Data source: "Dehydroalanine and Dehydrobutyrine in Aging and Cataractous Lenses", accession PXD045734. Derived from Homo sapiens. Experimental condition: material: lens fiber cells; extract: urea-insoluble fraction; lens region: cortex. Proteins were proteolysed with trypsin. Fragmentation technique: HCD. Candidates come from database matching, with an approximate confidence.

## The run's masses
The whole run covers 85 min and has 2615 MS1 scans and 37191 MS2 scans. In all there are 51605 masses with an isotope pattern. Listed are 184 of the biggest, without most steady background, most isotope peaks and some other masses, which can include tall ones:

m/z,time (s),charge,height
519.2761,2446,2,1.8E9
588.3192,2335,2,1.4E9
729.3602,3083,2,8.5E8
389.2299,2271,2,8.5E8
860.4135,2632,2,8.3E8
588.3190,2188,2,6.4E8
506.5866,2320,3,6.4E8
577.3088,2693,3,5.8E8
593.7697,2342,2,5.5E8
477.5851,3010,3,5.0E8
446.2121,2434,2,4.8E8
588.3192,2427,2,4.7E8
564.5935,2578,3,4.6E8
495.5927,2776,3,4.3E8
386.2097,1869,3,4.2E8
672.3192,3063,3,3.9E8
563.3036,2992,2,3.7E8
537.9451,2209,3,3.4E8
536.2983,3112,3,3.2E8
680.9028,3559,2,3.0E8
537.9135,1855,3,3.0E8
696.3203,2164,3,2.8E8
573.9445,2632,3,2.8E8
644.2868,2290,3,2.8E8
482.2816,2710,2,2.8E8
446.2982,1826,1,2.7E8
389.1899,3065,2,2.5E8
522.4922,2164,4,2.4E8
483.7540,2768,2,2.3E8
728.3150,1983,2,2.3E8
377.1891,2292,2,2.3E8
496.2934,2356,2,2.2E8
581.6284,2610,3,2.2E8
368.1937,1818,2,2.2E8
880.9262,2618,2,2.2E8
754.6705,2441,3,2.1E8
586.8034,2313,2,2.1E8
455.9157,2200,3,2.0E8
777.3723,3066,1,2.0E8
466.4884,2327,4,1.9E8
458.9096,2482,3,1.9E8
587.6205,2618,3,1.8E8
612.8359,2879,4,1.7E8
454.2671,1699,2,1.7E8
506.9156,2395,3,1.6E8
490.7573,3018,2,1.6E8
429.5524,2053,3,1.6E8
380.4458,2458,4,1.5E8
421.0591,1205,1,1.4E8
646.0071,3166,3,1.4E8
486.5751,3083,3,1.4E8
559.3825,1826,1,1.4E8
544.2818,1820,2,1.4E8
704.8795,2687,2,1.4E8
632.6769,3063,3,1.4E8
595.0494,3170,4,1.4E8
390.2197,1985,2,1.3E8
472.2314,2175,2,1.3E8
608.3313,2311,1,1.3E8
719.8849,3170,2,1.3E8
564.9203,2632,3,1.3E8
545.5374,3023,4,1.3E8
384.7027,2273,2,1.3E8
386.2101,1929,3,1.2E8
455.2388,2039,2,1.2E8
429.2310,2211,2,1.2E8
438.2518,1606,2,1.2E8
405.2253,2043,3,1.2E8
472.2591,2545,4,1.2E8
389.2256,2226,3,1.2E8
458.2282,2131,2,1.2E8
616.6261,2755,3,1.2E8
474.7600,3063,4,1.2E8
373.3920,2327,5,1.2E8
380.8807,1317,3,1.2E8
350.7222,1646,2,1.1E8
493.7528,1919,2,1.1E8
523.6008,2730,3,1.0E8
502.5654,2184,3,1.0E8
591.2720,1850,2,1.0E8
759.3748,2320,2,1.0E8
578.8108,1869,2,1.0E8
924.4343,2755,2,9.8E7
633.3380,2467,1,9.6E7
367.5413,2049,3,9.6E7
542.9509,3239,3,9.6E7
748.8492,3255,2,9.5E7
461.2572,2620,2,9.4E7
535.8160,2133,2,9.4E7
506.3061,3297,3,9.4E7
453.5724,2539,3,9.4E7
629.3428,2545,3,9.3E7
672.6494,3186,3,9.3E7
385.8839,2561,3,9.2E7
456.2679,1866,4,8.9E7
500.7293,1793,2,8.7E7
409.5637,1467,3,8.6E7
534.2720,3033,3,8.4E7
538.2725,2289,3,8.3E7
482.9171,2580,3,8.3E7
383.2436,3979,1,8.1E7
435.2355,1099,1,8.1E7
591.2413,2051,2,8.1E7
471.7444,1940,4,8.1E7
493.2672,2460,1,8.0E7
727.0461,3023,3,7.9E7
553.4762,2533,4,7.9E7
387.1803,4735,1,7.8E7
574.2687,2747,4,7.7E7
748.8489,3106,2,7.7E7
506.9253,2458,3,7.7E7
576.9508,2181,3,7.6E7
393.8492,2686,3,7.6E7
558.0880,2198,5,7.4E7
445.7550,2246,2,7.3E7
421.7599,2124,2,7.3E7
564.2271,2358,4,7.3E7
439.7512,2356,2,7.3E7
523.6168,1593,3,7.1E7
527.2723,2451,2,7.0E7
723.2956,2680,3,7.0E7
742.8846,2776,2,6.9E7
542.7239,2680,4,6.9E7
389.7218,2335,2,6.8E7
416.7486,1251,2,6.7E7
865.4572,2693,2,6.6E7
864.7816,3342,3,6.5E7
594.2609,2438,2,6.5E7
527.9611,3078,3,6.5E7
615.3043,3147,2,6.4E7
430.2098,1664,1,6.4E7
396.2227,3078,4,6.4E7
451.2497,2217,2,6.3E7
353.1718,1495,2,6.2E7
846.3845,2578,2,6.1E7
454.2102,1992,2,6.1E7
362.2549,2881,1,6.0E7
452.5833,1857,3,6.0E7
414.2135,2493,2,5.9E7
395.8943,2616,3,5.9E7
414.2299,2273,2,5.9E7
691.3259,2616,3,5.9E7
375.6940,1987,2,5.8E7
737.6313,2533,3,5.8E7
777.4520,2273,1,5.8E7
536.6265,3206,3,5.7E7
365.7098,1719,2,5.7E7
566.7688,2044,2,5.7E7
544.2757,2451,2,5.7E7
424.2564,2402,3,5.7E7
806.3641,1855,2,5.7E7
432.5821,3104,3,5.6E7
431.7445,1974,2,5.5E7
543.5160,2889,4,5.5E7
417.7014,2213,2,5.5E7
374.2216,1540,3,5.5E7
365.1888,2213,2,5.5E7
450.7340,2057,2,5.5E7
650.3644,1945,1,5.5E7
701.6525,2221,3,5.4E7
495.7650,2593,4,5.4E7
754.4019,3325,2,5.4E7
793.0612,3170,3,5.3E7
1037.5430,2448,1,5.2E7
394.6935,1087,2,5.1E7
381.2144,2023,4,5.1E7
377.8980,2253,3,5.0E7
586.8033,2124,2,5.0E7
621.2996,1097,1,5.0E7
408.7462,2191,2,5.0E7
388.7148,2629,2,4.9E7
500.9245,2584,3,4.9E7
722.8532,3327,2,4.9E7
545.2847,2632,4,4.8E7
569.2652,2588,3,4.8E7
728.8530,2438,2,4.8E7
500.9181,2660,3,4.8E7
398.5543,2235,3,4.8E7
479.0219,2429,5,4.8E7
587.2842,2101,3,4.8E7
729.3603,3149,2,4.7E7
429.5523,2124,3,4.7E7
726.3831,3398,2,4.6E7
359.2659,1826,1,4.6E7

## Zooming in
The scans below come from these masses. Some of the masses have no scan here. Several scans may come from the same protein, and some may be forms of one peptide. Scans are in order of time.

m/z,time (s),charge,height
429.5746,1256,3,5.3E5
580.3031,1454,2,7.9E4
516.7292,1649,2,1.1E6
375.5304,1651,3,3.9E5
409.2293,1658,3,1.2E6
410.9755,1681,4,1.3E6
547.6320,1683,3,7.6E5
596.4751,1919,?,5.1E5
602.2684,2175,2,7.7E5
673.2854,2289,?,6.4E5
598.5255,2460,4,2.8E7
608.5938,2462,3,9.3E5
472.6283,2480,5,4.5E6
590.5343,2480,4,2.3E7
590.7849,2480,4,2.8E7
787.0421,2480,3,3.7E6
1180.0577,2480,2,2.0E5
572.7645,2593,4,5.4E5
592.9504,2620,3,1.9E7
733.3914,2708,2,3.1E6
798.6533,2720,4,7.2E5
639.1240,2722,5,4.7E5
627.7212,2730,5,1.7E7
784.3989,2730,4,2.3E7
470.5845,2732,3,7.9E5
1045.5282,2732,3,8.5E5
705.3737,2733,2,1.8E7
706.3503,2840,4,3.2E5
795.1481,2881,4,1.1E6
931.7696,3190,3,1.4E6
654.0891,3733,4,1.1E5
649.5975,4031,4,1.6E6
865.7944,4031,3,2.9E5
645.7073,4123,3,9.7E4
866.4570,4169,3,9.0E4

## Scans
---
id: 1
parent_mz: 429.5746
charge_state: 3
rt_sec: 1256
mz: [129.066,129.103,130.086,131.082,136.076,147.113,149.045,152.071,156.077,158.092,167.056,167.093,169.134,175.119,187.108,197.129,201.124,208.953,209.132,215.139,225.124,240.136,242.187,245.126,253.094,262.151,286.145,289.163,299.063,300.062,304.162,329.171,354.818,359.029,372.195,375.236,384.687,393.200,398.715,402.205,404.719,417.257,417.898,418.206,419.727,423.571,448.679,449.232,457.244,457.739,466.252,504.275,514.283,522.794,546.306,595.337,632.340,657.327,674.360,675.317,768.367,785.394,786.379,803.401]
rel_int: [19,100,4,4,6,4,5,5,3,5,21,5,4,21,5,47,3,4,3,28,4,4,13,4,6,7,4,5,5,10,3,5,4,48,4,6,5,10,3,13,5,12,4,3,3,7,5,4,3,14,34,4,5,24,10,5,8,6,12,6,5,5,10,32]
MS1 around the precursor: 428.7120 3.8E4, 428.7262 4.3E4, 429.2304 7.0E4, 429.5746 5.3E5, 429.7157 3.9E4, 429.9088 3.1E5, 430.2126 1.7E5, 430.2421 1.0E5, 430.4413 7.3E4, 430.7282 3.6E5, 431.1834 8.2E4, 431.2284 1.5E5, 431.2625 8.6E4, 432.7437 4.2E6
Putative IDs:
* EILKEQENRK | confident, 99%
Annotation:
y(1)-H2O	129.103
y(1)-NH3	130.086
y(1)	147.113
y(3) 2+	209.132
a(2)	215.139
b(2)-H2O	225.124
y(5)-NH3 2+	329.171
y(6)-H2O 2+	393.200
y(6) 2+	402.205
y(3)	417.257
prec-H2O 3+	423.571
y(7)-H2O 2+	457.244
y(7)-NH3 2+	457.739
y(7) 2+	466.252
y(8)-NH3 2+	514.283
y(8) 2+	522.794
y(4)	546.306
y(5)-NH3	657.327
y(5)	674.360
y(6)-H2O	785.394
y(6)-NH3	786.379
y(6)	803.401

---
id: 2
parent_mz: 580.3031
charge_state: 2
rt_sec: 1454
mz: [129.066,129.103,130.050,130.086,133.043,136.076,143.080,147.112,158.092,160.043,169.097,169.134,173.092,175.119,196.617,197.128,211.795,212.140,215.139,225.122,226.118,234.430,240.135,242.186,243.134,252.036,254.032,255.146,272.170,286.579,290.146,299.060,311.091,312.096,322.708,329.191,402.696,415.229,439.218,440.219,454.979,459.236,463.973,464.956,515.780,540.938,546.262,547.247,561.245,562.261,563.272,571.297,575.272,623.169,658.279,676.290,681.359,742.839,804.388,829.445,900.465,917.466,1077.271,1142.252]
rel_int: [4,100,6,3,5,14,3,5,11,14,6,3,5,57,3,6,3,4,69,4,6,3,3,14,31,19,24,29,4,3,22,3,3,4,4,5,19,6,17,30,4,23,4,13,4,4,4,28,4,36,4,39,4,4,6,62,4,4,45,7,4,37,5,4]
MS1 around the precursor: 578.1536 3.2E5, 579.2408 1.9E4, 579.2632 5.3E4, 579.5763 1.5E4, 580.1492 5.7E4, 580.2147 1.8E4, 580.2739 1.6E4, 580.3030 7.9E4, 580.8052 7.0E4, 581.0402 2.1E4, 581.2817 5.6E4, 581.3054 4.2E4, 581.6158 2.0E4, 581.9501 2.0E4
Relative to scan 1, the neutral mass is about 127.11 Da lighter. Moved by the same mass, divided by the ion's charge: scan 1's y(3) to 290.146 (y(2) here), y(5) to 547.247 (y(4) here), y(6) to 676.290 (y(5) here), y(7) 2+ to 402.696 (y(6) 2+ here), y(8) 2+ to 459.236 (y(7) 2+ here).
Putative IDs:
* EILKEQEN(deam)R | confident, 98%
Annotation:
y(1)-NH3	158.092
y(1)	175.119
a(2)	215.139
b(2)-H2O	225.122
int(LK)	242.186
b(2)	243.134
y(2)	290.146
y(6) 2+	402.696
y(7) 2+	459.236
y(8) 2+	515.780
y(4)	547.247
prec-H2O 2+	571.297
y(5)-H2O	658.279
y(5)	676.290
y(6)	804.388
y(7)	917.466

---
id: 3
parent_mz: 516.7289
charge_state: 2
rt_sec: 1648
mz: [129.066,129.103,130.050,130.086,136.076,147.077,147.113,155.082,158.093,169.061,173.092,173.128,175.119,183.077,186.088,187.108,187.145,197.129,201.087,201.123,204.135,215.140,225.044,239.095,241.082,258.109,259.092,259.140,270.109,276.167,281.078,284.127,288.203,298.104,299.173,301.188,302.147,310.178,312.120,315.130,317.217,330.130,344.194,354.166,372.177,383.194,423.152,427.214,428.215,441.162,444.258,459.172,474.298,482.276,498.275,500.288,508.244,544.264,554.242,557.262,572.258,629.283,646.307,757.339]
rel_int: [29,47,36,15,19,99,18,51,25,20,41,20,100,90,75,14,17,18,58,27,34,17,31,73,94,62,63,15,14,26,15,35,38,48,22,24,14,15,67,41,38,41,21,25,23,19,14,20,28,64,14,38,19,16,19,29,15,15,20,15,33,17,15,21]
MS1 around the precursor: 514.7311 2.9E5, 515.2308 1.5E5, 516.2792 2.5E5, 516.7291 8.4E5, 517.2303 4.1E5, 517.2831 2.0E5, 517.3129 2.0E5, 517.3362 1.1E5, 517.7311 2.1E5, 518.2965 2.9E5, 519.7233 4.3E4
Putative IDs:
* EAADAIDAEGA | leaning, 65%
* something unlisted | doubtful, 35%
Annotation:
y(2)-H2O	129.066
y(2)	147.077
a(2)	173.092
b(2)-H2O	183.077
b(2)	201.087
y(3)-H2O	258.109
y(6)-H2O	557.262
y(7)	646.307
b(8)	757.339

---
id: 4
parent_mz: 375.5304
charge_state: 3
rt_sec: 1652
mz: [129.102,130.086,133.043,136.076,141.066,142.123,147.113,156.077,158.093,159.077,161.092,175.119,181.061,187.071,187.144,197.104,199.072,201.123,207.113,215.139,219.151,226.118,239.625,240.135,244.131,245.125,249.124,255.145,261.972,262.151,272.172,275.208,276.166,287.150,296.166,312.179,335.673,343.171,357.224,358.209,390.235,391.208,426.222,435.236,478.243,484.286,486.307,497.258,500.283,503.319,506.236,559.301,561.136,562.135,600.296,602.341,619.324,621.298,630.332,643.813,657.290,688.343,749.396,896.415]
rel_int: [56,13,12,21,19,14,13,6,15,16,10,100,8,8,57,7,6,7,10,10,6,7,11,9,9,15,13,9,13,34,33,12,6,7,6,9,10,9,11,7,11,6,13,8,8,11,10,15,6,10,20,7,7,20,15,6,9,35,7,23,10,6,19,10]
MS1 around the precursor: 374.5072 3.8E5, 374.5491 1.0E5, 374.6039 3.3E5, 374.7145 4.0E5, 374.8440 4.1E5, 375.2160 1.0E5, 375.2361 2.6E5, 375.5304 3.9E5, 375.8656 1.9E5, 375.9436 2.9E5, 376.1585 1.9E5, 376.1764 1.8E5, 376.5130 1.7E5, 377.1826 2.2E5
Putative IDs:
* VFEKGEYPR | confident, 99%
Annotation:
imm Y	136.076
y(1)-NH3	158.093
y(1)	175.119
a(2)	219.151
b(4)-NH3 2+	244.131
y(2)-NH3	255.145
y(2)	272.172
y(3)	435.236
y(5)	621.298
y(6)	749.396

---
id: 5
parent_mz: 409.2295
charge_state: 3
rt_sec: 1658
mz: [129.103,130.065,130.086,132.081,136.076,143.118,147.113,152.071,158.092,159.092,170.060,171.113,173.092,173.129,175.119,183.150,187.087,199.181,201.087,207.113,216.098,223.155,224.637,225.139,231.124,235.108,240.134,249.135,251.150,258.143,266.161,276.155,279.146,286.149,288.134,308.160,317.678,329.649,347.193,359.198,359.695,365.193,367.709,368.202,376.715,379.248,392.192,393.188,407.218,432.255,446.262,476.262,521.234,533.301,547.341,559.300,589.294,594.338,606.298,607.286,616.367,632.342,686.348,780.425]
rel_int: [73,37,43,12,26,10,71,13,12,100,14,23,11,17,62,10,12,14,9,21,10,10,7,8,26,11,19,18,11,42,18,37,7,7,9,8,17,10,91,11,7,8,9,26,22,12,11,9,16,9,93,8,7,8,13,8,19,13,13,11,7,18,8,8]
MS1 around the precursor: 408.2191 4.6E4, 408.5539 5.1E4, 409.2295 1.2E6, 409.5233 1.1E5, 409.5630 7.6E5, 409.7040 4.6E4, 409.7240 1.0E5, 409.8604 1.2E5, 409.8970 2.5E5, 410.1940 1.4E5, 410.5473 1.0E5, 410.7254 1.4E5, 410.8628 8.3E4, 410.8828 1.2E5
Putative IDs:
* KHINTWVAEK | confident, 99%
Annotation:
y(1)-H2O	129.103
y(1)-NH3	130.086
int(VA-CO)	143.118
y(1)	147.113
imm W	159.092
int(VA)	171.113
int(AE-CO)	173.092
int(AE)	201.087
int(NT)	216.098
int(HI-CO)	223.155
b(2)-NH3	249.135
int(HI)	251.150
y(2)-H2O	258.143
b(2)	266.161
y(2)	276.155
int(TW)	288.134
y(5)-NH3 2+	308.160
y(3)	347.193
int(HIN)	365.193
b(3)	379.248
y(4)	446.262
b(4)-NH3	476.262
b(5)	594.338
y(5)	632.342

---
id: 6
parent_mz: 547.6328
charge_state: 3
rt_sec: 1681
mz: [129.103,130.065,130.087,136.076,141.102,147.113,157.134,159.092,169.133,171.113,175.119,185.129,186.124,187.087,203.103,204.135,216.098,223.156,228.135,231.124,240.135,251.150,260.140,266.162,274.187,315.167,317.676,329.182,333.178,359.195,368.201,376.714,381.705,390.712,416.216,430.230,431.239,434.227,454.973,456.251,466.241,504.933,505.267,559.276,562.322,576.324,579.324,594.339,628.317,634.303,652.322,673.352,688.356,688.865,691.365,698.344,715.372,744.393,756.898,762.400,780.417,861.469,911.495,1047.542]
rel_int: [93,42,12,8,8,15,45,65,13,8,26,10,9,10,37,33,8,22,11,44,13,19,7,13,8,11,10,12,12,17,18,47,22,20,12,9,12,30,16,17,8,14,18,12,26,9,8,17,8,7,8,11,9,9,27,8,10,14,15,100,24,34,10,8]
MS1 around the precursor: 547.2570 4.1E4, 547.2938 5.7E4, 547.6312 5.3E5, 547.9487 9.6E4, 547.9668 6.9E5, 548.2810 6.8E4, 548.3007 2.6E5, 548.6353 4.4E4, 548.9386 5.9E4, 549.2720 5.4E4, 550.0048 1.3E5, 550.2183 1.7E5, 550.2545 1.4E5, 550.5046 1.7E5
Against scan 5, the neutral mass is about 415.21 Da heavier. Recurring here: scan 5's b(2), b(5) and y(1). Shifted by that mass: scan 5's y(2) to 691.365 (y(6) here), y(3) to 762.400 (y(7) here), y(4) to 861.469 (y(8) here), y(5) to 1047.542 (y(9) here).
Putative IDs:
* KHINTWVAEKTEGK | confident, 99%
Annotation:
y(1)-H2O	129.103
y(1)-NH3	130.087
y(1)	147.113
imm W	159.092
int(VA)	171.113
y(2)-H2O	186.124
y(2)	204.135
int(NT)	216.098
int(HI-CO)	223.156
int(IN)	228.135
int(HI)	251.150
b(2)	266.162
y(3)-H2O	315.167
int(INT)	329.182
y(3)	333.178
int(EKT)	359.195
y(7) 2+	381.705
b(6) 2+	390.712
y(4)-H2O	416.216
int(AEKT)	430.230
y(8) 2+	431.239
y(4)	434.227
int(HINT)	466.241
y(13) 3+	504.933
y(13) 3+ iso1	505.267
y(5)	562.322
b(5)-H2O	576.324
b(5)	594.339
y(6)-H2O	673.352
y(6)	691.365
y(7)-H2O	744.393
y(13) 2+	756.898
y(7)	762.400
b(6)	780.417
y(8)	861.469
y(9)	1047.542

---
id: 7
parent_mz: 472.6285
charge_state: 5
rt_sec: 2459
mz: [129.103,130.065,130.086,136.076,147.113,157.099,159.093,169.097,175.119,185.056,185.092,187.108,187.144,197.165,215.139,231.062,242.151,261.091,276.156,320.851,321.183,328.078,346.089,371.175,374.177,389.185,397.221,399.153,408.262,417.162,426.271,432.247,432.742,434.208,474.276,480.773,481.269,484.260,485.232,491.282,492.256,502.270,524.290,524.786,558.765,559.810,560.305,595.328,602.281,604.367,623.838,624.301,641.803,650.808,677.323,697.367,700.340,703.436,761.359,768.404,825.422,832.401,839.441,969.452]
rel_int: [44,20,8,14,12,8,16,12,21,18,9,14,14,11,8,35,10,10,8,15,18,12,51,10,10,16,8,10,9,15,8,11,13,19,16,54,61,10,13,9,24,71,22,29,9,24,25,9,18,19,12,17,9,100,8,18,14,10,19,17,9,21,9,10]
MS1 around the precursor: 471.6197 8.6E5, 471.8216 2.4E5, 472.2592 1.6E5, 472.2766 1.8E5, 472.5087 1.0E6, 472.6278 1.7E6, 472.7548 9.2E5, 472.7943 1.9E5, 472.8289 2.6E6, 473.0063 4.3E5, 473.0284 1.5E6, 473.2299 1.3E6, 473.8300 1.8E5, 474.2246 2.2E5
Putative IDs:
* KMEIIDDDVPSFHAHGYQEK | confident, 99%
Annotation:
y(1)-H2O	129.103
y(1)-NH3	130.086
imm Y	136.076
y(1)	147.113
y(2)	276.156
int(DDD)	346.089
b(3)-H2O	371.175
int(MEI)	374.177
b(3)	389.185
y(11) 3+	434.208
a(4)	474.276
b(4)-H2O	484.260
y(8) 2+	485.232
b(4)	502.270
y(9) 2+	558.765
y(10) 2+	602.281
y(5)	624.301
y(11)-H2O 2+	641.803
y(11) 2+	650.808
y(12) 2+	700.340
y(6)	761.359
y(7)	832.401
y(8)	969.452

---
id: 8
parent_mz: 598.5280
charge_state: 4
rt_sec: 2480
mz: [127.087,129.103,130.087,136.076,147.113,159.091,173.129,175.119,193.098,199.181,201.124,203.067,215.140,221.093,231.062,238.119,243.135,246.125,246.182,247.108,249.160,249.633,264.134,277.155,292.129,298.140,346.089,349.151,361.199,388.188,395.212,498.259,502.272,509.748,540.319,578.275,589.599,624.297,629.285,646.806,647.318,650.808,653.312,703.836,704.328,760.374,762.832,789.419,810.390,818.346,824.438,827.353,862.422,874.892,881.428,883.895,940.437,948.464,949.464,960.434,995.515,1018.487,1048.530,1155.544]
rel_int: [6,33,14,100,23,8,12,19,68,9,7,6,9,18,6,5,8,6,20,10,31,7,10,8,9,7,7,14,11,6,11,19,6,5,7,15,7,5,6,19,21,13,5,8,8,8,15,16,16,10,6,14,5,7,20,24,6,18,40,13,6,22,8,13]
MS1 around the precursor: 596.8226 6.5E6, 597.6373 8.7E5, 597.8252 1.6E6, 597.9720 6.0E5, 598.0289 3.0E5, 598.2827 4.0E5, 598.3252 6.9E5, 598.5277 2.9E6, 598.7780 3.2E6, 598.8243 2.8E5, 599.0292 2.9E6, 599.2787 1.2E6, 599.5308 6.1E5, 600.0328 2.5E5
Putative IDs: unassigned

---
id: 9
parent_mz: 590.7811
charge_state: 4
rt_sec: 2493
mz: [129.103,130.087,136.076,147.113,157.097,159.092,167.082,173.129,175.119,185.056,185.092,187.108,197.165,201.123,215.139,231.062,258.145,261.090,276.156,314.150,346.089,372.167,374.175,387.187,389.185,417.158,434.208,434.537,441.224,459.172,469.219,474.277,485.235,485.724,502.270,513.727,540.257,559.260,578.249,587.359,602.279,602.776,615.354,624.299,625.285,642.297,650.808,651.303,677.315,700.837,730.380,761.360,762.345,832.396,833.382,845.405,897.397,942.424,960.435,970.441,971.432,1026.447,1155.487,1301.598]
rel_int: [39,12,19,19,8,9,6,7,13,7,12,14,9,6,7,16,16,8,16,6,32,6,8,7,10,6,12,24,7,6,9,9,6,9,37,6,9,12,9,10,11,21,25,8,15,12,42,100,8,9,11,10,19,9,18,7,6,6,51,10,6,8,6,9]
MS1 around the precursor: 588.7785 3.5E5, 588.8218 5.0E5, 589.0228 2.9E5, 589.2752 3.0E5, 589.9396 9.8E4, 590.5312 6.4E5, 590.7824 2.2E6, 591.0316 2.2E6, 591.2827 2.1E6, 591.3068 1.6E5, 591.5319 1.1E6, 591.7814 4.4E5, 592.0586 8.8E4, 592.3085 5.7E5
Against scan 7, the neutral mass is about 0.99 Da heavier. Recurring here: that scan's b(3), b(4), y(1) and y(2). Shifted by that mass, divided by the ion's charge: scan 7's y(5) to 625.285, y(6) to 762.345, y(7) to 833.382, y(8) to 970.441, y(8) 2+ to 485.724.
Putative IDs:
* KMEIIDDDVPSFHAHGYQ(deam)EK | fairly confident, 95%
Annotation:
y(1)-H2O	129.103
y(1)-NH3	130.087
imm Y	136.076
y(1)	147.113
int(PS-CO)	157.097
int(PS-H2O)	167.082
int(PS)	185.092
int(DD)	231.062
y(2)-H2O	258.145
int(ME)	261.090
y(2)	276.156
int(DDD)	346.089
int(SFH)	372.167
int(MEI)	374.175
y(3)-H2O	387.187
b(3)	389.185
y(11) 3+	434.537
int(IDDD)	459.172
int(PSFH)	469.219
a(4)	474.277
y(8) 2+	485.724
b(4)	502.270
int(PSFHA)	540.257
y(9) 2+	559.260
a(5)	587.359
y(10) 2+	602.776
b(5)	615.354
y(5)	625.285
y(11)-H2O 2+	642.297
y(11) 2+	651.303
int(PSFHAH)	677.315
y(12) 2+	700.837
b(6)	730.380
y(6)	762.345
y(7)	833.382
b(7)	845.405
b(8)-H2O	942.424
b(8)	960.435
y(8)	970.441
y(11)	1301.598

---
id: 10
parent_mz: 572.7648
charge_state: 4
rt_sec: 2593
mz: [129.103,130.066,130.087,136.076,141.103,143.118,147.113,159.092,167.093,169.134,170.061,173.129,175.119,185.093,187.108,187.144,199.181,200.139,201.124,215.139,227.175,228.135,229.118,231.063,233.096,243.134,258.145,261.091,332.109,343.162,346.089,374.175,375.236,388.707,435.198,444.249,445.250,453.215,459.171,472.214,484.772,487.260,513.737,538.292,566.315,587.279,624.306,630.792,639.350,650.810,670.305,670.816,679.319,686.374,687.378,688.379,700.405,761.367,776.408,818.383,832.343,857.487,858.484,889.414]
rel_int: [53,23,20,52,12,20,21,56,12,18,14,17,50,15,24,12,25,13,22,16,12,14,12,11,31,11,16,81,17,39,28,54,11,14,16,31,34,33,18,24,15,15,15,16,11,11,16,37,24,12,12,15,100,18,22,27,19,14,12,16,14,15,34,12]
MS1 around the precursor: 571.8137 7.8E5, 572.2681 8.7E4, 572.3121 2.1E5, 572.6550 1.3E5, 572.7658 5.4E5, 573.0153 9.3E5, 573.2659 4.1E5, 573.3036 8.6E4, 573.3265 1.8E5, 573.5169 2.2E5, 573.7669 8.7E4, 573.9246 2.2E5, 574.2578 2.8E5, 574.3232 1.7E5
Putative IDs:
* MEIIDDDVPSFHAH(cam)GYQEK | leaning, 70%
* something unlisted | doubtful, 30%
Annotation:
y(1)-H2O	129.103
y(1)-NH3	130.087
imm Y	136.076
y(1)	147.113
a(2)	233.096
y(2)-H2O	258.145
b(2)	261.091
int(DDD)	346.089
b(3)	374.175
y(11) 3+	453.215
int(IDDD)	459.171
b(4)	487.260
y(8) 2+	513.737
y(9) 2+	587.279
y(5)	624.306
y(10) 2+	630.792
y(11) 2+	679.319
y(6)	818.383
b(7)	832.343
y(7)	889.414

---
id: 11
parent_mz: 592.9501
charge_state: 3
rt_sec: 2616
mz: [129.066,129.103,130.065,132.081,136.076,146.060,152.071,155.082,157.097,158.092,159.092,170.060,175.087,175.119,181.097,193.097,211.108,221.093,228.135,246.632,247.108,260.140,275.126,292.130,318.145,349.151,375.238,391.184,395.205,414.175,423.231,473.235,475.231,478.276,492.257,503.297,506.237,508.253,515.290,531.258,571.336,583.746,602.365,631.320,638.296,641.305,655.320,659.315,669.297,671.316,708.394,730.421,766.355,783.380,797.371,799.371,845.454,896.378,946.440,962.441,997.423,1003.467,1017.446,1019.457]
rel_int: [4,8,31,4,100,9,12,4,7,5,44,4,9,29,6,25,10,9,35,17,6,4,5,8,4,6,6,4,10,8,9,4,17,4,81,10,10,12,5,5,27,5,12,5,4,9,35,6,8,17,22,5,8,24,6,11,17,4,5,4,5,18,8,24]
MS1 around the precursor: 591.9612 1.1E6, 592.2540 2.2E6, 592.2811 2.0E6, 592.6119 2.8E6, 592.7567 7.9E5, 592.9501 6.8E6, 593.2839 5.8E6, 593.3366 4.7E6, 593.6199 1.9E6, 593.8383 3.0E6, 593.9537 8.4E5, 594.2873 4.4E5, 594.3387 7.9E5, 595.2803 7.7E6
Putative IDs: not identified

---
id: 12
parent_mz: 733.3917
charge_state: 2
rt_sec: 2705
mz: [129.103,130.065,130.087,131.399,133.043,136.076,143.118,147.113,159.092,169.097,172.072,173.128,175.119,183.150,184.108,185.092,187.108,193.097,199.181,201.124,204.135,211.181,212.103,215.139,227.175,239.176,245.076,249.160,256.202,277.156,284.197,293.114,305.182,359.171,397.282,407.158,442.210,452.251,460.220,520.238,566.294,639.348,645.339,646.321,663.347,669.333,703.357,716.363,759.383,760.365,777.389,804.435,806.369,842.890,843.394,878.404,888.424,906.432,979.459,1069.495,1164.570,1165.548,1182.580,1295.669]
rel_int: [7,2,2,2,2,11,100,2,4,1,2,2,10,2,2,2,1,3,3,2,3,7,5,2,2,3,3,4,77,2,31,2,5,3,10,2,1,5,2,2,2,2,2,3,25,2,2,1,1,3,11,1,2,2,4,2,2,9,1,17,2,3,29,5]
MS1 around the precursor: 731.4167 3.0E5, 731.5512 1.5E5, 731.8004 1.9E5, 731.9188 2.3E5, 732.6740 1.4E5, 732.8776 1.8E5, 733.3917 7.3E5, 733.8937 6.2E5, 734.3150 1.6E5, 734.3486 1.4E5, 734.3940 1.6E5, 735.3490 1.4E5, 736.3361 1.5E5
Putative IDs:
* (cam)-IILYENPNFTGK | fairly confident, 85%
* something unlisted | doubtful, 15%
Annotation:
y(1)-H2O	129.103
y(1)-NH3	130.087
imm Y	136.076
a(1)	143.118
y(1)	147.113
int(NP-CO)	184.108
y(2)-NH3	187.108
int(IL-CO)	199.181
y(2)	204.135
int(NP)	212.103
int(IL)	227.175
int(LY-CO)	249.160
a(2)	256.202
int(LY)	277.156
b(2)	284.197
int(YE)	293.114
y(3)	305.182
int(PNF)	359.171
b(3)	397.282
int(YEN)	407.158
y(4)	452.251
int(PNFT)	460.220
int(LYEN)	520.238
y(5)	566.294
y(6)-H2O	645.339
y(6)-NH3	646.321
y(6)	663.347
y(7)-H2O	759.383
y(7)-NH3	760.365
y(7)	777.389
y(8)-H2O	888.424
y(8)	906.432
y(9)	1069.495
y(10)-H2O	1164.570
y(10)-NH3	1165.548
y(10)	1182.580
y(11)	1295.669

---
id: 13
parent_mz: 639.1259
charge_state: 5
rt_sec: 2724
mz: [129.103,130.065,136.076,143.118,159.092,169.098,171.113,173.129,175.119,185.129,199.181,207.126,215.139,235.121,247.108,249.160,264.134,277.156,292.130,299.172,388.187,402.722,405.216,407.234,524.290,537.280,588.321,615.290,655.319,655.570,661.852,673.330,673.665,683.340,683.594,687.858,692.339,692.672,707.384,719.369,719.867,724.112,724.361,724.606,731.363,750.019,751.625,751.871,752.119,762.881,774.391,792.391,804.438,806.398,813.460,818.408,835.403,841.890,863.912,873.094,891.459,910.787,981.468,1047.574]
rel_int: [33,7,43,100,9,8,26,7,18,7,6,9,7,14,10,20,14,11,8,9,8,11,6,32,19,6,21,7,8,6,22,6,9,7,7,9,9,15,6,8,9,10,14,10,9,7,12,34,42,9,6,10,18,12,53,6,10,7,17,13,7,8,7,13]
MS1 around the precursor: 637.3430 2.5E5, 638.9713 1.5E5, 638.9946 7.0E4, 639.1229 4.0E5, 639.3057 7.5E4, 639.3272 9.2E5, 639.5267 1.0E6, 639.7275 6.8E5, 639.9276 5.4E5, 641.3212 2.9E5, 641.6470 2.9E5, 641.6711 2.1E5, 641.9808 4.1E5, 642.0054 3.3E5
Putative IDs:
* GLQYLLEK(cam)GDYKDSSDFGAPHPQVQSVR | doubtful, 20%
* GLQYLLEKGDYK(cam)DSSDFGAPHPQVQSVR | doubtful, 20%
* GLQYLLEKGD(cam)YKDSSDFGAPHPQVQSVR | doubtful, 15%
* GLQYLLE(cam)KGDYKDSSDFGAPHPQVQSVR | doubtful, 10%
* something unlisted | doubtful, 35%
Annotation, taking the likeliest candidate:
imm Y	136.076
a(2)	143.118
int(AP)	169.098
b(2)	171.113
y(1)	175.119
int(PH-CO)	207.126
int(PH)	235.121
int(YL-CO)	249.160
int(QY-CO)	264.134
int(YL)	277.156
int(QY)	292.130
b(3)	299.172
int(LQY)	405.216
y(7) 2+	407.234
y(9) 2+	524.290
y(11) 2+	588.321
y(12) 2+	661.852
y(18) 3+	673.330
y(18) 3+ iso1	673.665
y(13) 2+	719.369
y(13) 2+ iso1	719.867
y(14) 2+	762.881
y(21) 3+	792.391
y(15) 2+	806.398
y(7)	813.460
y(22) 3+	835.403
y(16) 2+	863.912
y(23) 3+	873.094
y(24) 3+	910.787
y(9)	1047.574

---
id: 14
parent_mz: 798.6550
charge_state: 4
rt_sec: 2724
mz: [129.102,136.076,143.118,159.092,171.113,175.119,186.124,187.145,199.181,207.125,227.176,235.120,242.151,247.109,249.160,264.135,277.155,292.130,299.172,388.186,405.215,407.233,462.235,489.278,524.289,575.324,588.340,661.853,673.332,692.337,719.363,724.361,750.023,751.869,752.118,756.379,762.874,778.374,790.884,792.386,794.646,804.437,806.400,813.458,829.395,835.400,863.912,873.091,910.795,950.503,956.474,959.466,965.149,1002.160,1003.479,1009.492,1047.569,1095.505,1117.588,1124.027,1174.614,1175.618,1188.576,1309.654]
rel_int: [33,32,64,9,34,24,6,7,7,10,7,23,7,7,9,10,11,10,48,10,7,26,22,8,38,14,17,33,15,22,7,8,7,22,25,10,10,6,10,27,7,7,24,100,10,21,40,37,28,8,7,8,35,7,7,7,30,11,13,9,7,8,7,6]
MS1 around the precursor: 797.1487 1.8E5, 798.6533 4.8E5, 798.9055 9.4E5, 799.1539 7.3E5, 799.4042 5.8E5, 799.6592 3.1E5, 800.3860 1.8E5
Putative IDs:
* GLQYLLEKGDYK(cam)DSSDFGAPHPQVQSVR | tentative, 40%
* GLQYLLEKGD(cam)YKDSSDFGAPHPQVQSVR | doubtful, 20%
* GLQYLLEK(cam)GDYKDSSDFGAPHPQVQSVR | doubtful, 5%
* something unlisted | doubtful, 35%
Annotation, taking the likeliest candidate:
imm Y	136.076
a(2)	143.118
b(2)	171.113
y(1)	175.119
int(KG)	186.124
int(LL-CO)	199.181
int(PH-CO)	207.125
int(LL)	227.176
int(PH)	235.120
int(LQ)	242.151
int(YL-CO)	249.160
int(QY-CO)	264.135
int(YL)	277.155
int(QY)	292.130
b(3)	299.172
int(K(cam)DS)	388.186
int(LQY)	405.215
y(7) 2+	407.233
b(4)	462.235
y(4)	489.278
y(9) 2+	524.289
b(5)	575.324
y(12) 2+	661.853
y(18) 3+	692.337
y(13) 2+	719.363
y(21) 3+	792.386
y(15) 2+	806.400
y(7)	813.458
y(22) 3+	835.400
y(16) 2+	863.912
y(23) 3+	873.091
y(24) 3+	910.795
y(17) 2+	956.474
y(25) 3+	965.149
y(9)	1047.569
b(10)	1117.588
y(20) 2+	1124.027

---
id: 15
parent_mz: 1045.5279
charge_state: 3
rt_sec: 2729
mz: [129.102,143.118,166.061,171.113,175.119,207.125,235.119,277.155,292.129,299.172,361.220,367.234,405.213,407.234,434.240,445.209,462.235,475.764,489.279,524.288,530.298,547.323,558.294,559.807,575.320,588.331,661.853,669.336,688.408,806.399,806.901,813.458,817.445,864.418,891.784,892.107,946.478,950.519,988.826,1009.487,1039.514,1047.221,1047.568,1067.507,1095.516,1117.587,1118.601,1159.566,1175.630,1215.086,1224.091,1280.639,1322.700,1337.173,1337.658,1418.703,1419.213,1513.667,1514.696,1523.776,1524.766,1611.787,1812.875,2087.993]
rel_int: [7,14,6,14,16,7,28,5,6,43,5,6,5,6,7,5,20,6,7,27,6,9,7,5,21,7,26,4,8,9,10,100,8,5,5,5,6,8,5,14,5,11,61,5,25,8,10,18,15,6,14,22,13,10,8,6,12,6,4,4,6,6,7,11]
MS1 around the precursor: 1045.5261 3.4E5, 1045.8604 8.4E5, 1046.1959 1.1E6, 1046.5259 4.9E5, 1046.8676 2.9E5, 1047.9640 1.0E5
Putative IDs:
* GLQYLLEKGDYKDSSDFGAPHPQVQSVR | confident, 99%
Annotation:
a(2)	143.118
b(2)	171.113
y(1)	175.119
int(PH-CO)	207.125
int(PH)	235.119
int(YL)	277.155
int(QY)	292.129
b(3)	299.172
y(3)	361.220
int(LQY)	405.213
y(7) 2+	407.234
a(4)	434.240
b(4)-NH3	445.209
b(4)	462.235
y(8) 2+	475.764
y(4)	489.279
y(9) 2+	524.288
a(5)	547.323
b(5)-NH3	558.294
y(10) 2+	559.807
b(5)	575.320
y(12) 2+	661.853
b(6)	688.408
y(15) 2+	806.399
y(15) 2+ iso1	806.901
y(7)	813.458
b(7)	817.445
y(8)	950.519
y(26) 3+	988.826
y(18) 2+	1009.487
prec-H2O 3+	1039.514
y(9)	1047.568
y(20) 2+	1095.516
b(10)	1117.587
y(10)	1118.601
y(21) 2+	1159.566
y(11)	1175.630
y(22)-H2O 2+	1215.086
y(22) 2+	1224.091
y(12)	1322.700
y(24) 2+	1337.173
y(25) 2+	1418.703
y(25) 2+ iso1	1419.213
b(13)	1523.776
y(14)	1524.766
y(15)	1611.787
b(16)	1812.875
b(19)	2087.993

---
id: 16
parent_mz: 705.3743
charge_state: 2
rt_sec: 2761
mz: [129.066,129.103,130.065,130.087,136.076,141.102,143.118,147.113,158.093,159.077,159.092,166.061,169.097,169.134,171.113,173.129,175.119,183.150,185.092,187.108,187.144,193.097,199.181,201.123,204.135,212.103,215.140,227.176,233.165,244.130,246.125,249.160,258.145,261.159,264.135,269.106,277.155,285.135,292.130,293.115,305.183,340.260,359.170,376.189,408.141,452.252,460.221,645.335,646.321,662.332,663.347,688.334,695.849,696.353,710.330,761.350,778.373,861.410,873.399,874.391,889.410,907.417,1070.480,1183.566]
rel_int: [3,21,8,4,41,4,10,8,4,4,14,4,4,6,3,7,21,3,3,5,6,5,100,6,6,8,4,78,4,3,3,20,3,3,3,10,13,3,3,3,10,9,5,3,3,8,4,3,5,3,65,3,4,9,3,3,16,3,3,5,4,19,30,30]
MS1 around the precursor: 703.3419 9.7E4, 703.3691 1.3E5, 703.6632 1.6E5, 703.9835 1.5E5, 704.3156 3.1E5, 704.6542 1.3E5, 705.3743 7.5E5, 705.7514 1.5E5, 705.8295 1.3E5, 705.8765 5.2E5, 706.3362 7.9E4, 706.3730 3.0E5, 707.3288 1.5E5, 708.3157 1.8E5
Against scan 12, the neutral mass is about 56.03 Da lighter. Recurring here: scan 12's y(1), y(2), y(3), y(4) and y(6).
Putative IDs:
* IILYEN(deam)PNFTGK | confident, 99%
Annotation:
y(1)-H2O	129.103
y(1)-NH3	130.087
imm Y	136.076
y(1)	147.113
int(TG)	159.077
y(2)-NH3	187.108
a(2)	199.181
y(2)	204.135
int(PN)	212.103
b(2)	227.176
int(LY-CO)	249.160
int(LY)	277.155
int(YE)	293.115
y(3)	305.183
b(3)	340.260
int(PNF)	359.170
int(YEN(deam))	408.141
y(4)	452.252
int(PNFT)	460.221
y(6)-H2O	645.335
y(6)-NH3	646.321
y(6)	663.347
y(7)-NH3	761.350
y(7)	778.373
y(8)-H2O	889.410
y(8)	907.417
y(9)	1070.480
y(10)	1183.566

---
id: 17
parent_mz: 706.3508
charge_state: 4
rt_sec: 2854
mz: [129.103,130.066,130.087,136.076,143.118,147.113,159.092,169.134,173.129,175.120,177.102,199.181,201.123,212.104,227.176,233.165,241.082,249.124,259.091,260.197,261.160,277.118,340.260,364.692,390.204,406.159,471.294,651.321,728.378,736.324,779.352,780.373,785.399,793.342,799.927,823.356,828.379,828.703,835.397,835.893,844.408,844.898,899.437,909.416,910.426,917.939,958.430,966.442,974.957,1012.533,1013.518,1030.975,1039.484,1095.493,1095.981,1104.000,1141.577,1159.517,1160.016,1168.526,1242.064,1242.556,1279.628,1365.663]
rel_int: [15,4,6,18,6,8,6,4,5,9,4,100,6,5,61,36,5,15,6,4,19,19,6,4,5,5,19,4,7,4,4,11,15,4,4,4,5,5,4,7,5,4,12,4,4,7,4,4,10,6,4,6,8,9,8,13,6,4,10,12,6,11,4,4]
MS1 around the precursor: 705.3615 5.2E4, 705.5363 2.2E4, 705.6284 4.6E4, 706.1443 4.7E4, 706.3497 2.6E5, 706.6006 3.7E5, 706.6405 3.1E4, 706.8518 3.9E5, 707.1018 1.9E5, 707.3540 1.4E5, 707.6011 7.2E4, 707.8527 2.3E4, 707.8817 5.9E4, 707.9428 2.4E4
Putative IDs:
* IIIFEQ(deam)ENFQGHSHELNGPC(cam)PNLK | leaning, 80%
* IIIFEQENFQGHSHELNGPC(cam)PNLK at M+1 | doubtful, 15%
Annotation, taking the likeliest candidate:
y(1)-H2O	129.103
y(1)-NH3	130.087
y(1)	147.113
a(2)	199.181
int(PN)	212.104
b(2)	227.176
int(IF-CO)	233.165
int(EQ(deam)-H2O)	241.082
int(FE-CO)	249.124
int(EQ(deam))	259.091
y(2)	260.197
int(IF)	261.160
int(FE)	277.118
b(3)	340.260
y(6) 2+	364.692
int(IFE)	390.204
int(FEQ(deam))	406.159
y(4)	471.294
y(6)	728.378
y(20) 3+	779.352
y(14) 2+	780.373
y(7)	785.399
y(21) 3+	828.379
y(15)-H2O 2+	835.397
y(15)-NH3 2+	835.893
y(15) 2+	844.408
y(8)	899.437
y(16)-NH3 2+	909.416
y(16) 2+	917.939
y(17)-NH3 2+	966.442
y(17) 2+	974.957
y(9)	1012.533
y(18)-NH3 2+	1030.975
y(18) 2+	1039.484
y(19)-NH3 2+	1095.493
y(19) 2+	1104.000
y(10)	1141.577
y(20)-H2O 2+	1159.517
y(20)-NH3 2+	1160.016
y(20) 2+	1168.526
y(21) 2+	1242.064
y(21) 2+ iso1	1242.556
y(12)	1365.663

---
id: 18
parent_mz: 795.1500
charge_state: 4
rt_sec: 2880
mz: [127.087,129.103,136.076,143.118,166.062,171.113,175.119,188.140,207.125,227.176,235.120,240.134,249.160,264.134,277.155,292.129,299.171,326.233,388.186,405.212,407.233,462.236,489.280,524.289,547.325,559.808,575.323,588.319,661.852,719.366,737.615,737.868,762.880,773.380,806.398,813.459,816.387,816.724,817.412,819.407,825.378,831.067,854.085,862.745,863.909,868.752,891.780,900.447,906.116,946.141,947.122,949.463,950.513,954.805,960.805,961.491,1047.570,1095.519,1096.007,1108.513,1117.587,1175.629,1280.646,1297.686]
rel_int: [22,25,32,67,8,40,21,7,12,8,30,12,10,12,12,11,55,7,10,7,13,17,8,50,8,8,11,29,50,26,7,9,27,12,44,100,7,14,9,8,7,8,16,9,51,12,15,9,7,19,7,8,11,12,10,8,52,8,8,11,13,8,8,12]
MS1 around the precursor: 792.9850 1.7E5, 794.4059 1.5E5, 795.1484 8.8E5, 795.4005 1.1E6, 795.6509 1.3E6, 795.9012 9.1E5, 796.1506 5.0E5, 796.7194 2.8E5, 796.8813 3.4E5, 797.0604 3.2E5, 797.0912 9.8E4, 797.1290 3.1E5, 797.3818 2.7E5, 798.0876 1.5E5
Relative to scan 15, this peptide measures about 43.01 Da heavier. The peaks in common include that scan's y(7) 2+, y(8), y(9), y(9) 2+, y(10) 2+, y(11), y(12) 2+ and y(15) 2+.
Putative IDs:
* GLQYLLEKGDYK(carb)DSSDFGAPHPQVQSVR | fairly confident, 90%
Annotation:
imm Y	136.076
a(2)	143.118
b(2)	171.113
y(1)	175.119
int(PH-CO)	207.125
int(LL)	227.176
int(PH)	235.120
int(YL-CO)	249.160
int(QY-CO)	264.134
int(YL)	277.155
int(QY)	292.129
b(3)	299.171
int(LQY)	405.212
y(7) 2+	407.233
b(4)	462.236
y(4)	489.280
y(9) 2+	524.289
a(5)	547.325
y(10) 2+	559.808
b(5)	575.323
y(11) 2+	588.319
y(12) 2+	661.852
y(13) 2+	719.366
y(14) 2+	762.880
y(15) 2+	806.398
y(7)	813.459
y(16) 2+	863.909
y(24) 3+	906.116
y(17) 2+	949.463
y(8)	950.513
y(9)	1047.570
y(20)-NH3 2+	1108.513
b(10)	1117.587
y(11)	1175.629
b(11)	1280.646

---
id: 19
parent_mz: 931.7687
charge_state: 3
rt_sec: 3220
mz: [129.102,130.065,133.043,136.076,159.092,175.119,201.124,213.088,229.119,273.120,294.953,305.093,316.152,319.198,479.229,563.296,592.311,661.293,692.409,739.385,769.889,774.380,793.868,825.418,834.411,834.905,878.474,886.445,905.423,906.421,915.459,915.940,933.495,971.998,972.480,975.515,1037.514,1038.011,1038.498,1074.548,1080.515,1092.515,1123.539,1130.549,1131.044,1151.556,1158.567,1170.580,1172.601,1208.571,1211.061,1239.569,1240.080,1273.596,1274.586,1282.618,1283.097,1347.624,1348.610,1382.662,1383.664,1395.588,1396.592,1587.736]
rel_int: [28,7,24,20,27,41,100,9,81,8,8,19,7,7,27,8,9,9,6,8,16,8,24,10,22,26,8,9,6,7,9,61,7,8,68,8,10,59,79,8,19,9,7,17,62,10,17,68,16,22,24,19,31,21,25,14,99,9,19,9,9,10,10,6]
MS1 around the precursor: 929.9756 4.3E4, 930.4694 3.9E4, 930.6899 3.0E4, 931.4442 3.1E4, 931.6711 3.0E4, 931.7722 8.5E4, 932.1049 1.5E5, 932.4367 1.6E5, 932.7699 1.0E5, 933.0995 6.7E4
Putative IDs:
* HTGPGILSMAN(deam)AGPNTN(deam)GSQFFIC(cam)TAK | leaning, 80%
* something unlisted | doubtful, 20%
Annotation:
y(1)-H2O	129.102
imm C(cam)	133.043
y(2)-NH3	201.124
y(3)	319.198
y(4)	479.229
b(6)	563.296
y(5)	592.311
y(6)	739.385
y(7)	886.445
b(11)	1080.515
b(22)-H2O 2+	1092.515
b(12)	1151.556
y(10)	1158.567
b(13)	1208.571
y(11)	1273.596

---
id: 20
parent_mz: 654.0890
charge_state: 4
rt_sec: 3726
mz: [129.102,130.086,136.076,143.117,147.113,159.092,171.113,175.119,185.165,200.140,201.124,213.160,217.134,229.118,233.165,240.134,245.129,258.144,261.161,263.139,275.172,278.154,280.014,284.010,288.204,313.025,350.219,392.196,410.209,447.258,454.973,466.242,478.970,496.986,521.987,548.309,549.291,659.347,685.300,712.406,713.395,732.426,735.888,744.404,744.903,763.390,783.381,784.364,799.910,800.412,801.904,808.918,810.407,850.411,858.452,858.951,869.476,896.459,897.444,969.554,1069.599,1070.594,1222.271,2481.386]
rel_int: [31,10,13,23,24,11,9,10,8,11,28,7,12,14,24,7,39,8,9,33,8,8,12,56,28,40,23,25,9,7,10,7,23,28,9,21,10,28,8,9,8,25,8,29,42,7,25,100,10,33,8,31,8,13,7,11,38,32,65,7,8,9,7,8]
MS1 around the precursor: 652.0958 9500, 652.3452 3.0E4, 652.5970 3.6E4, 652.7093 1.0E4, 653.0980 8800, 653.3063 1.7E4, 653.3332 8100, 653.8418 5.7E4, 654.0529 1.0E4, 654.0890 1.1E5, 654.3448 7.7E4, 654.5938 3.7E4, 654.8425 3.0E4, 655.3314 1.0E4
Putative IDs:
* VIHDN(deam)FGIVEGLM(ox)TTVHAITATQK at M+1 | fairly confident, 90%
Annotation:
y(1)-H2O	129.102
y(1)-NH3	130.086
int(GI-CO)	143.117
y(1)	147.113
int(GI)	171.113
a(2)	185.165
int(TV)	201.124
b(2)	213.160
int(VE)	229.118
y(2)-NH3	258.144
y(2)	275.172
b(3)	350.219
y(4)	447.258
y(5)	548.309
y(12) 2+	659.347
y(7)	732.426
y(14)-NH3 2+	735.888
y(14) 2+	744.404
y(14) 2+ iso1	744.903
b(7)	784.364
y(15)-H2O 2+	799.910
y(15)-NH3 2+	800.412
y(15) 2+	808.918
y(16) 2+	858.452
y(16) 2+ iso1	858.951
y(8)	869.476
b(8)	897.444
y(10)	1069.599
y(10) iso1	1070.594

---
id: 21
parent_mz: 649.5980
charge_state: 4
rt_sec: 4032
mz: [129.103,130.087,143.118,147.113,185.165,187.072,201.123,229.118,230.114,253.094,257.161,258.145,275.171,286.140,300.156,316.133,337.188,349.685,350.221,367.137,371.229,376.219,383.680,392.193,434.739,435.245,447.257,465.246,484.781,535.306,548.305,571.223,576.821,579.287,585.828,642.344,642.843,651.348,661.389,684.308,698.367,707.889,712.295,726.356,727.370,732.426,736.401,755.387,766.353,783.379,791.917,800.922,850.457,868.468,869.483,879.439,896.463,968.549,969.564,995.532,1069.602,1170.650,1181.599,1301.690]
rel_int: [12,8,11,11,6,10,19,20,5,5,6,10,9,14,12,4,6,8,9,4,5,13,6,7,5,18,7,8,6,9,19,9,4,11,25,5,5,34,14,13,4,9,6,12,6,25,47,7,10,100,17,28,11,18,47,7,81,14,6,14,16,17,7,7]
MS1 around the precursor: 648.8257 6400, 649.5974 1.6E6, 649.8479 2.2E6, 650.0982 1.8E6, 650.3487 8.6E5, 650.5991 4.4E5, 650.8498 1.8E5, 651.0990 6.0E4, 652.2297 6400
Putative IDs:
* VIHDNFGIVEGLMTTVHAITATQK | confident, 99%
Annotation:
y(1)-H2O	129.103
y(1)-NH3	130.087
y(1)	147.113
a(2)	185.165
int(EG)	187.072
int(TV)	201.123
int(VE)	229.118
int(TQ)	230.114
int(HD)	253.094
y(2)-H2O	257.161
y(2)-NH3	258.145
y(2)	275.171
int(VEG)	286.140
int(EGL)	300.156
b(3)	350.221
int(HDN)	367.137
y(3)	376.219
b(7)-NH3 2+	383.680
b(7) 2+	392.193
y(8) 2+	435.245
y(4)	447.257
b(4)	465.246
y(9) 2+	484.781
y(10) 2+	535.306
y(5)	548.305
y(11)-H2O 2+	576.821
b(5)	579.287
y(11) 2+	585.828
y(12)-H2O 2+	642.344
y(12)-H2O 2+ iso1	642.843
y(12) 2+	651.348
y(6)	661.389
a(6)	698.367
y(13) 2+	707.889
b(6)	726.356
y(7)	732.426
y(14) 2+	736.401
a(7)	755.387
b(7)-NH3	766.353
b(7)	783.379
y(15)-H2O 2+	791.917
y(15) 2+	800.922
y(16) 2+	850.457
a(8)	868.468
y(8)	869.483
b(8)-NH3	879.439
b(8)	896.463
y(9)	968.549
b(9)	995.532
y(10)	1069.602
y(11)	1170.650
b(11)	1181.599
y(12)	1301.690

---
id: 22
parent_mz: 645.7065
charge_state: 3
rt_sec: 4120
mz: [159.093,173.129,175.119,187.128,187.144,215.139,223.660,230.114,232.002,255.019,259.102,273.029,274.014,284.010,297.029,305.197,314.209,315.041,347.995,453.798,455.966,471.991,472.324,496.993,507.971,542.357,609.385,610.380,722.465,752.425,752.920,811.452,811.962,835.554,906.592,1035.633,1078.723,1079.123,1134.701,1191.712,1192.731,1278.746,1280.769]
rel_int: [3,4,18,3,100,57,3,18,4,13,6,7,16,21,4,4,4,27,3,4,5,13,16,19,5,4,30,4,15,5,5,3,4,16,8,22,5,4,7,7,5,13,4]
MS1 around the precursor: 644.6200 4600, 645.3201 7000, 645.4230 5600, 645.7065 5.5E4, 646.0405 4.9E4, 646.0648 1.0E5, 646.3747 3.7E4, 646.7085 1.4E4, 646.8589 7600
Putative IDs:
* TLVTQNSGVEALIHAILR | confident, 99%
Annotation:
y(1)	175.119
a(2)	187.144
b(2)	215.139
int(TQ)	230.114
int(NSG)	259.102
y(5) 2+	305.197
b(3)	314.209
y(8) 2+	453.798
y(4)	472.324
y(5)	609.385
y(6)	722.465
y(14)-NH3 2+	752.425
y(14)-NH3 2+ iso1	752.920
y(15) 2+	811.452
y(7)	835.554
y(8)	906.592
y(9)	1035.633
y(10)	1134.701
y(11)	1191.712
y(12)	1278.746

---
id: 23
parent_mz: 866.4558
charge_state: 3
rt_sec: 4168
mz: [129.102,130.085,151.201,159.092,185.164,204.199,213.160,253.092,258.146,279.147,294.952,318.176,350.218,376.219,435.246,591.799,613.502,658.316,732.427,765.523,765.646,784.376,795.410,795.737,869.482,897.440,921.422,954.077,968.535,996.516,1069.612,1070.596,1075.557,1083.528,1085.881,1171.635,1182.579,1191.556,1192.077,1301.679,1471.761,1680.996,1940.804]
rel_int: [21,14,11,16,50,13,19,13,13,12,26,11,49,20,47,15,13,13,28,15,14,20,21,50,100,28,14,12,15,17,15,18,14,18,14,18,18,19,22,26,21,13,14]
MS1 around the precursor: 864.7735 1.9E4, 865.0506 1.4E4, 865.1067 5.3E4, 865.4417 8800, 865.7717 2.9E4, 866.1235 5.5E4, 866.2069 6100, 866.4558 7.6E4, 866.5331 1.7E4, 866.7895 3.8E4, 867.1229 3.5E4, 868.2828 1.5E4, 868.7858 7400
Putative IDs:
* VIHDN(deam)FGIVEGLMTTVHAITATQK at M+1 | fairly confident, 90%
Annotation:
y(1)-H2O	129.102
y(1)-NH3	130.085
a(2)	185.164
b(2)	213.160
int(HD)	253.092
y(2)-NH3	258.146
b(3)	350.218
y(3)	376.219
y(8) 2+	435.246
b(11) 2+	591.799
y(7)	732.427
b(7)	784.376
y(8)	869.482
b(8)	897.440
y(9)	968.535
b(9)	996.516
y(10)	1069.612
b(20) 2+	1075.557
b(11)	1182.579
y(12)	1301.679

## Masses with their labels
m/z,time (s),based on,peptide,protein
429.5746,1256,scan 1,EILKEQENRK,PARK7
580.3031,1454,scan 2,EILKEQEN(deam)R,PARK7
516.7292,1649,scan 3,EAADAIDAEGA (uncertain),"JUP, if the peptide is right"
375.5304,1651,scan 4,VFEKGEYPR,CRYBB2
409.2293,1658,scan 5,KHINTWVAEK,SERPINB6
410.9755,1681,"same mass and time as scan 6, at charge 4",KHINTWVAEKTEGK,SERPINB6
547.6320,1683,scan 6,KHINTWVAEKTEGK,SERPINB6
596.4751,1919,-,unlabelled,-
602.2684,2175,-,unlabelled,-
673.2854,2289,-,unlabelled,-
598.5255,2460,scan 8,unlabelled,-
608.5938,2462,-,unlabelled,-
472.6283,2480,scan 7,KMEIIDDDVPSFHAHGYQEK,CRYBB2
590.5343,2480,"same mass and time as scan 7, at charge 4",KMEIIDDDVPSFHAHGYQEK,CRYBB2
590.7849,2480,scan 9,KMEIIDDDVPSFHAHGYQ(deam)EK,CRYBB2
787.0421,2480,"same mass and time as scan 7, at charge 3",KMEIIDDDVPSFHAHGYQEK,CRYBB2
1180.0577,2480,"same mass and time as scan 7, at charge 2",KMEIIDDDVPSFHAHGYQEK,CRYBB2
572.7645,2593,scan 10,MEIIDDDVPSFHAH(cam)GYQEK (uncertain),"CRYBB2, if the peptide is right"
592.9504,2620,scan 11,unlabelled,-
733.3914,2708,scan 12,(cam)-IILYENPNFTGK,CRYBB2
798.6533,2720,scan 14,GLQYLLEKGDYK(cam)DSSDFGAPHPQVQSVR (only a guess),"CRYBB2, if the peptide is right"
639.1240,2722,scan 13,GLQYLLEK(cam)GDYKDSSDFGAPHPQVQSVR (only a guess),"CRYBB2, if the peptide is right"
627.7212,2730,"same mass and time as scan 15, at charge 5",GLQYLLEKGDYKDSSDFGAPHPQVQSVR,CRYBB2
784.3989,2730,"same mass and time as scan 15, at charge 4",GLQYLLEKGDYKDSSDFGAPHPQVQSVR,CRYBB2
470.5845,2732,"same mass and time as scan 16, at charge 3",IILYEN(deam)PNFTGK,CRYBB2
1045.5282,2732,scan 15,GLQYLLEKGDYKDSSDFGAPHPQVQSVR,CRYBB2
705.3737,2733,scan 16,IILYEN(deam)PNFTGK,CRYBB2
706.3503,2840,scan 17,IIIFEQ(deam)ENFQGHSHELNGPC(cam)PNLK (uncertain),CRYBB2
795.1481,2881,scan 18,GLQYLLEKGDYK(carb)DSSDFGAPHPQVQSVR,CRYBB2
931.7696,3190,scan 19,HTGPGILSMAN(deam)AGPNTN(deam)GSQFFIC(cam)TAK (uncertain),"PPIA, if the peptide is right"
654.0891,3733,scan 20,VIHDN(deam)FGIVEGLM(ox)TTVHAITATQK at M+1,GAPDH
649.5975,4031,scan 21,VIHDNFGIVEGLMTTVHAITATQK,GAPDH
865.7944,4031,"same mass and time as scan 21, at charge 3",VIHDNFGIVEGLMTTVHAITATQK,GAPDH
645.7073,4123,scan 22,TLVTQNSGVEALIHAILR,JUP
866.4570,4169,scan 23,VIHDN(deam)FGIVEGLMTTVHAITATQK at M+1,GAPDH

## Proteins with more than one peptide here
- Scans 1 and 2: 2 peptides of Parkinson disease protein 7 (PARK7, Q99497). These scans cover residues 90-99 of its 189 residues.
- Scans 4, 7, 9, 12, 15, 16, 17 and 18: 5 peptides of Beta-crystallin B2 (CRYBB2, P43320). These scans cover residues 19-42, 73-81, 109-140 and 161-188 of its 205 residues. Scans 10, 13 and 14 may belong here too.
- Scans 5 and 6: 2 peptides of Serpin B6 (SERPINB6, P35237). These scans cover residues 132-145 of its 376 residues.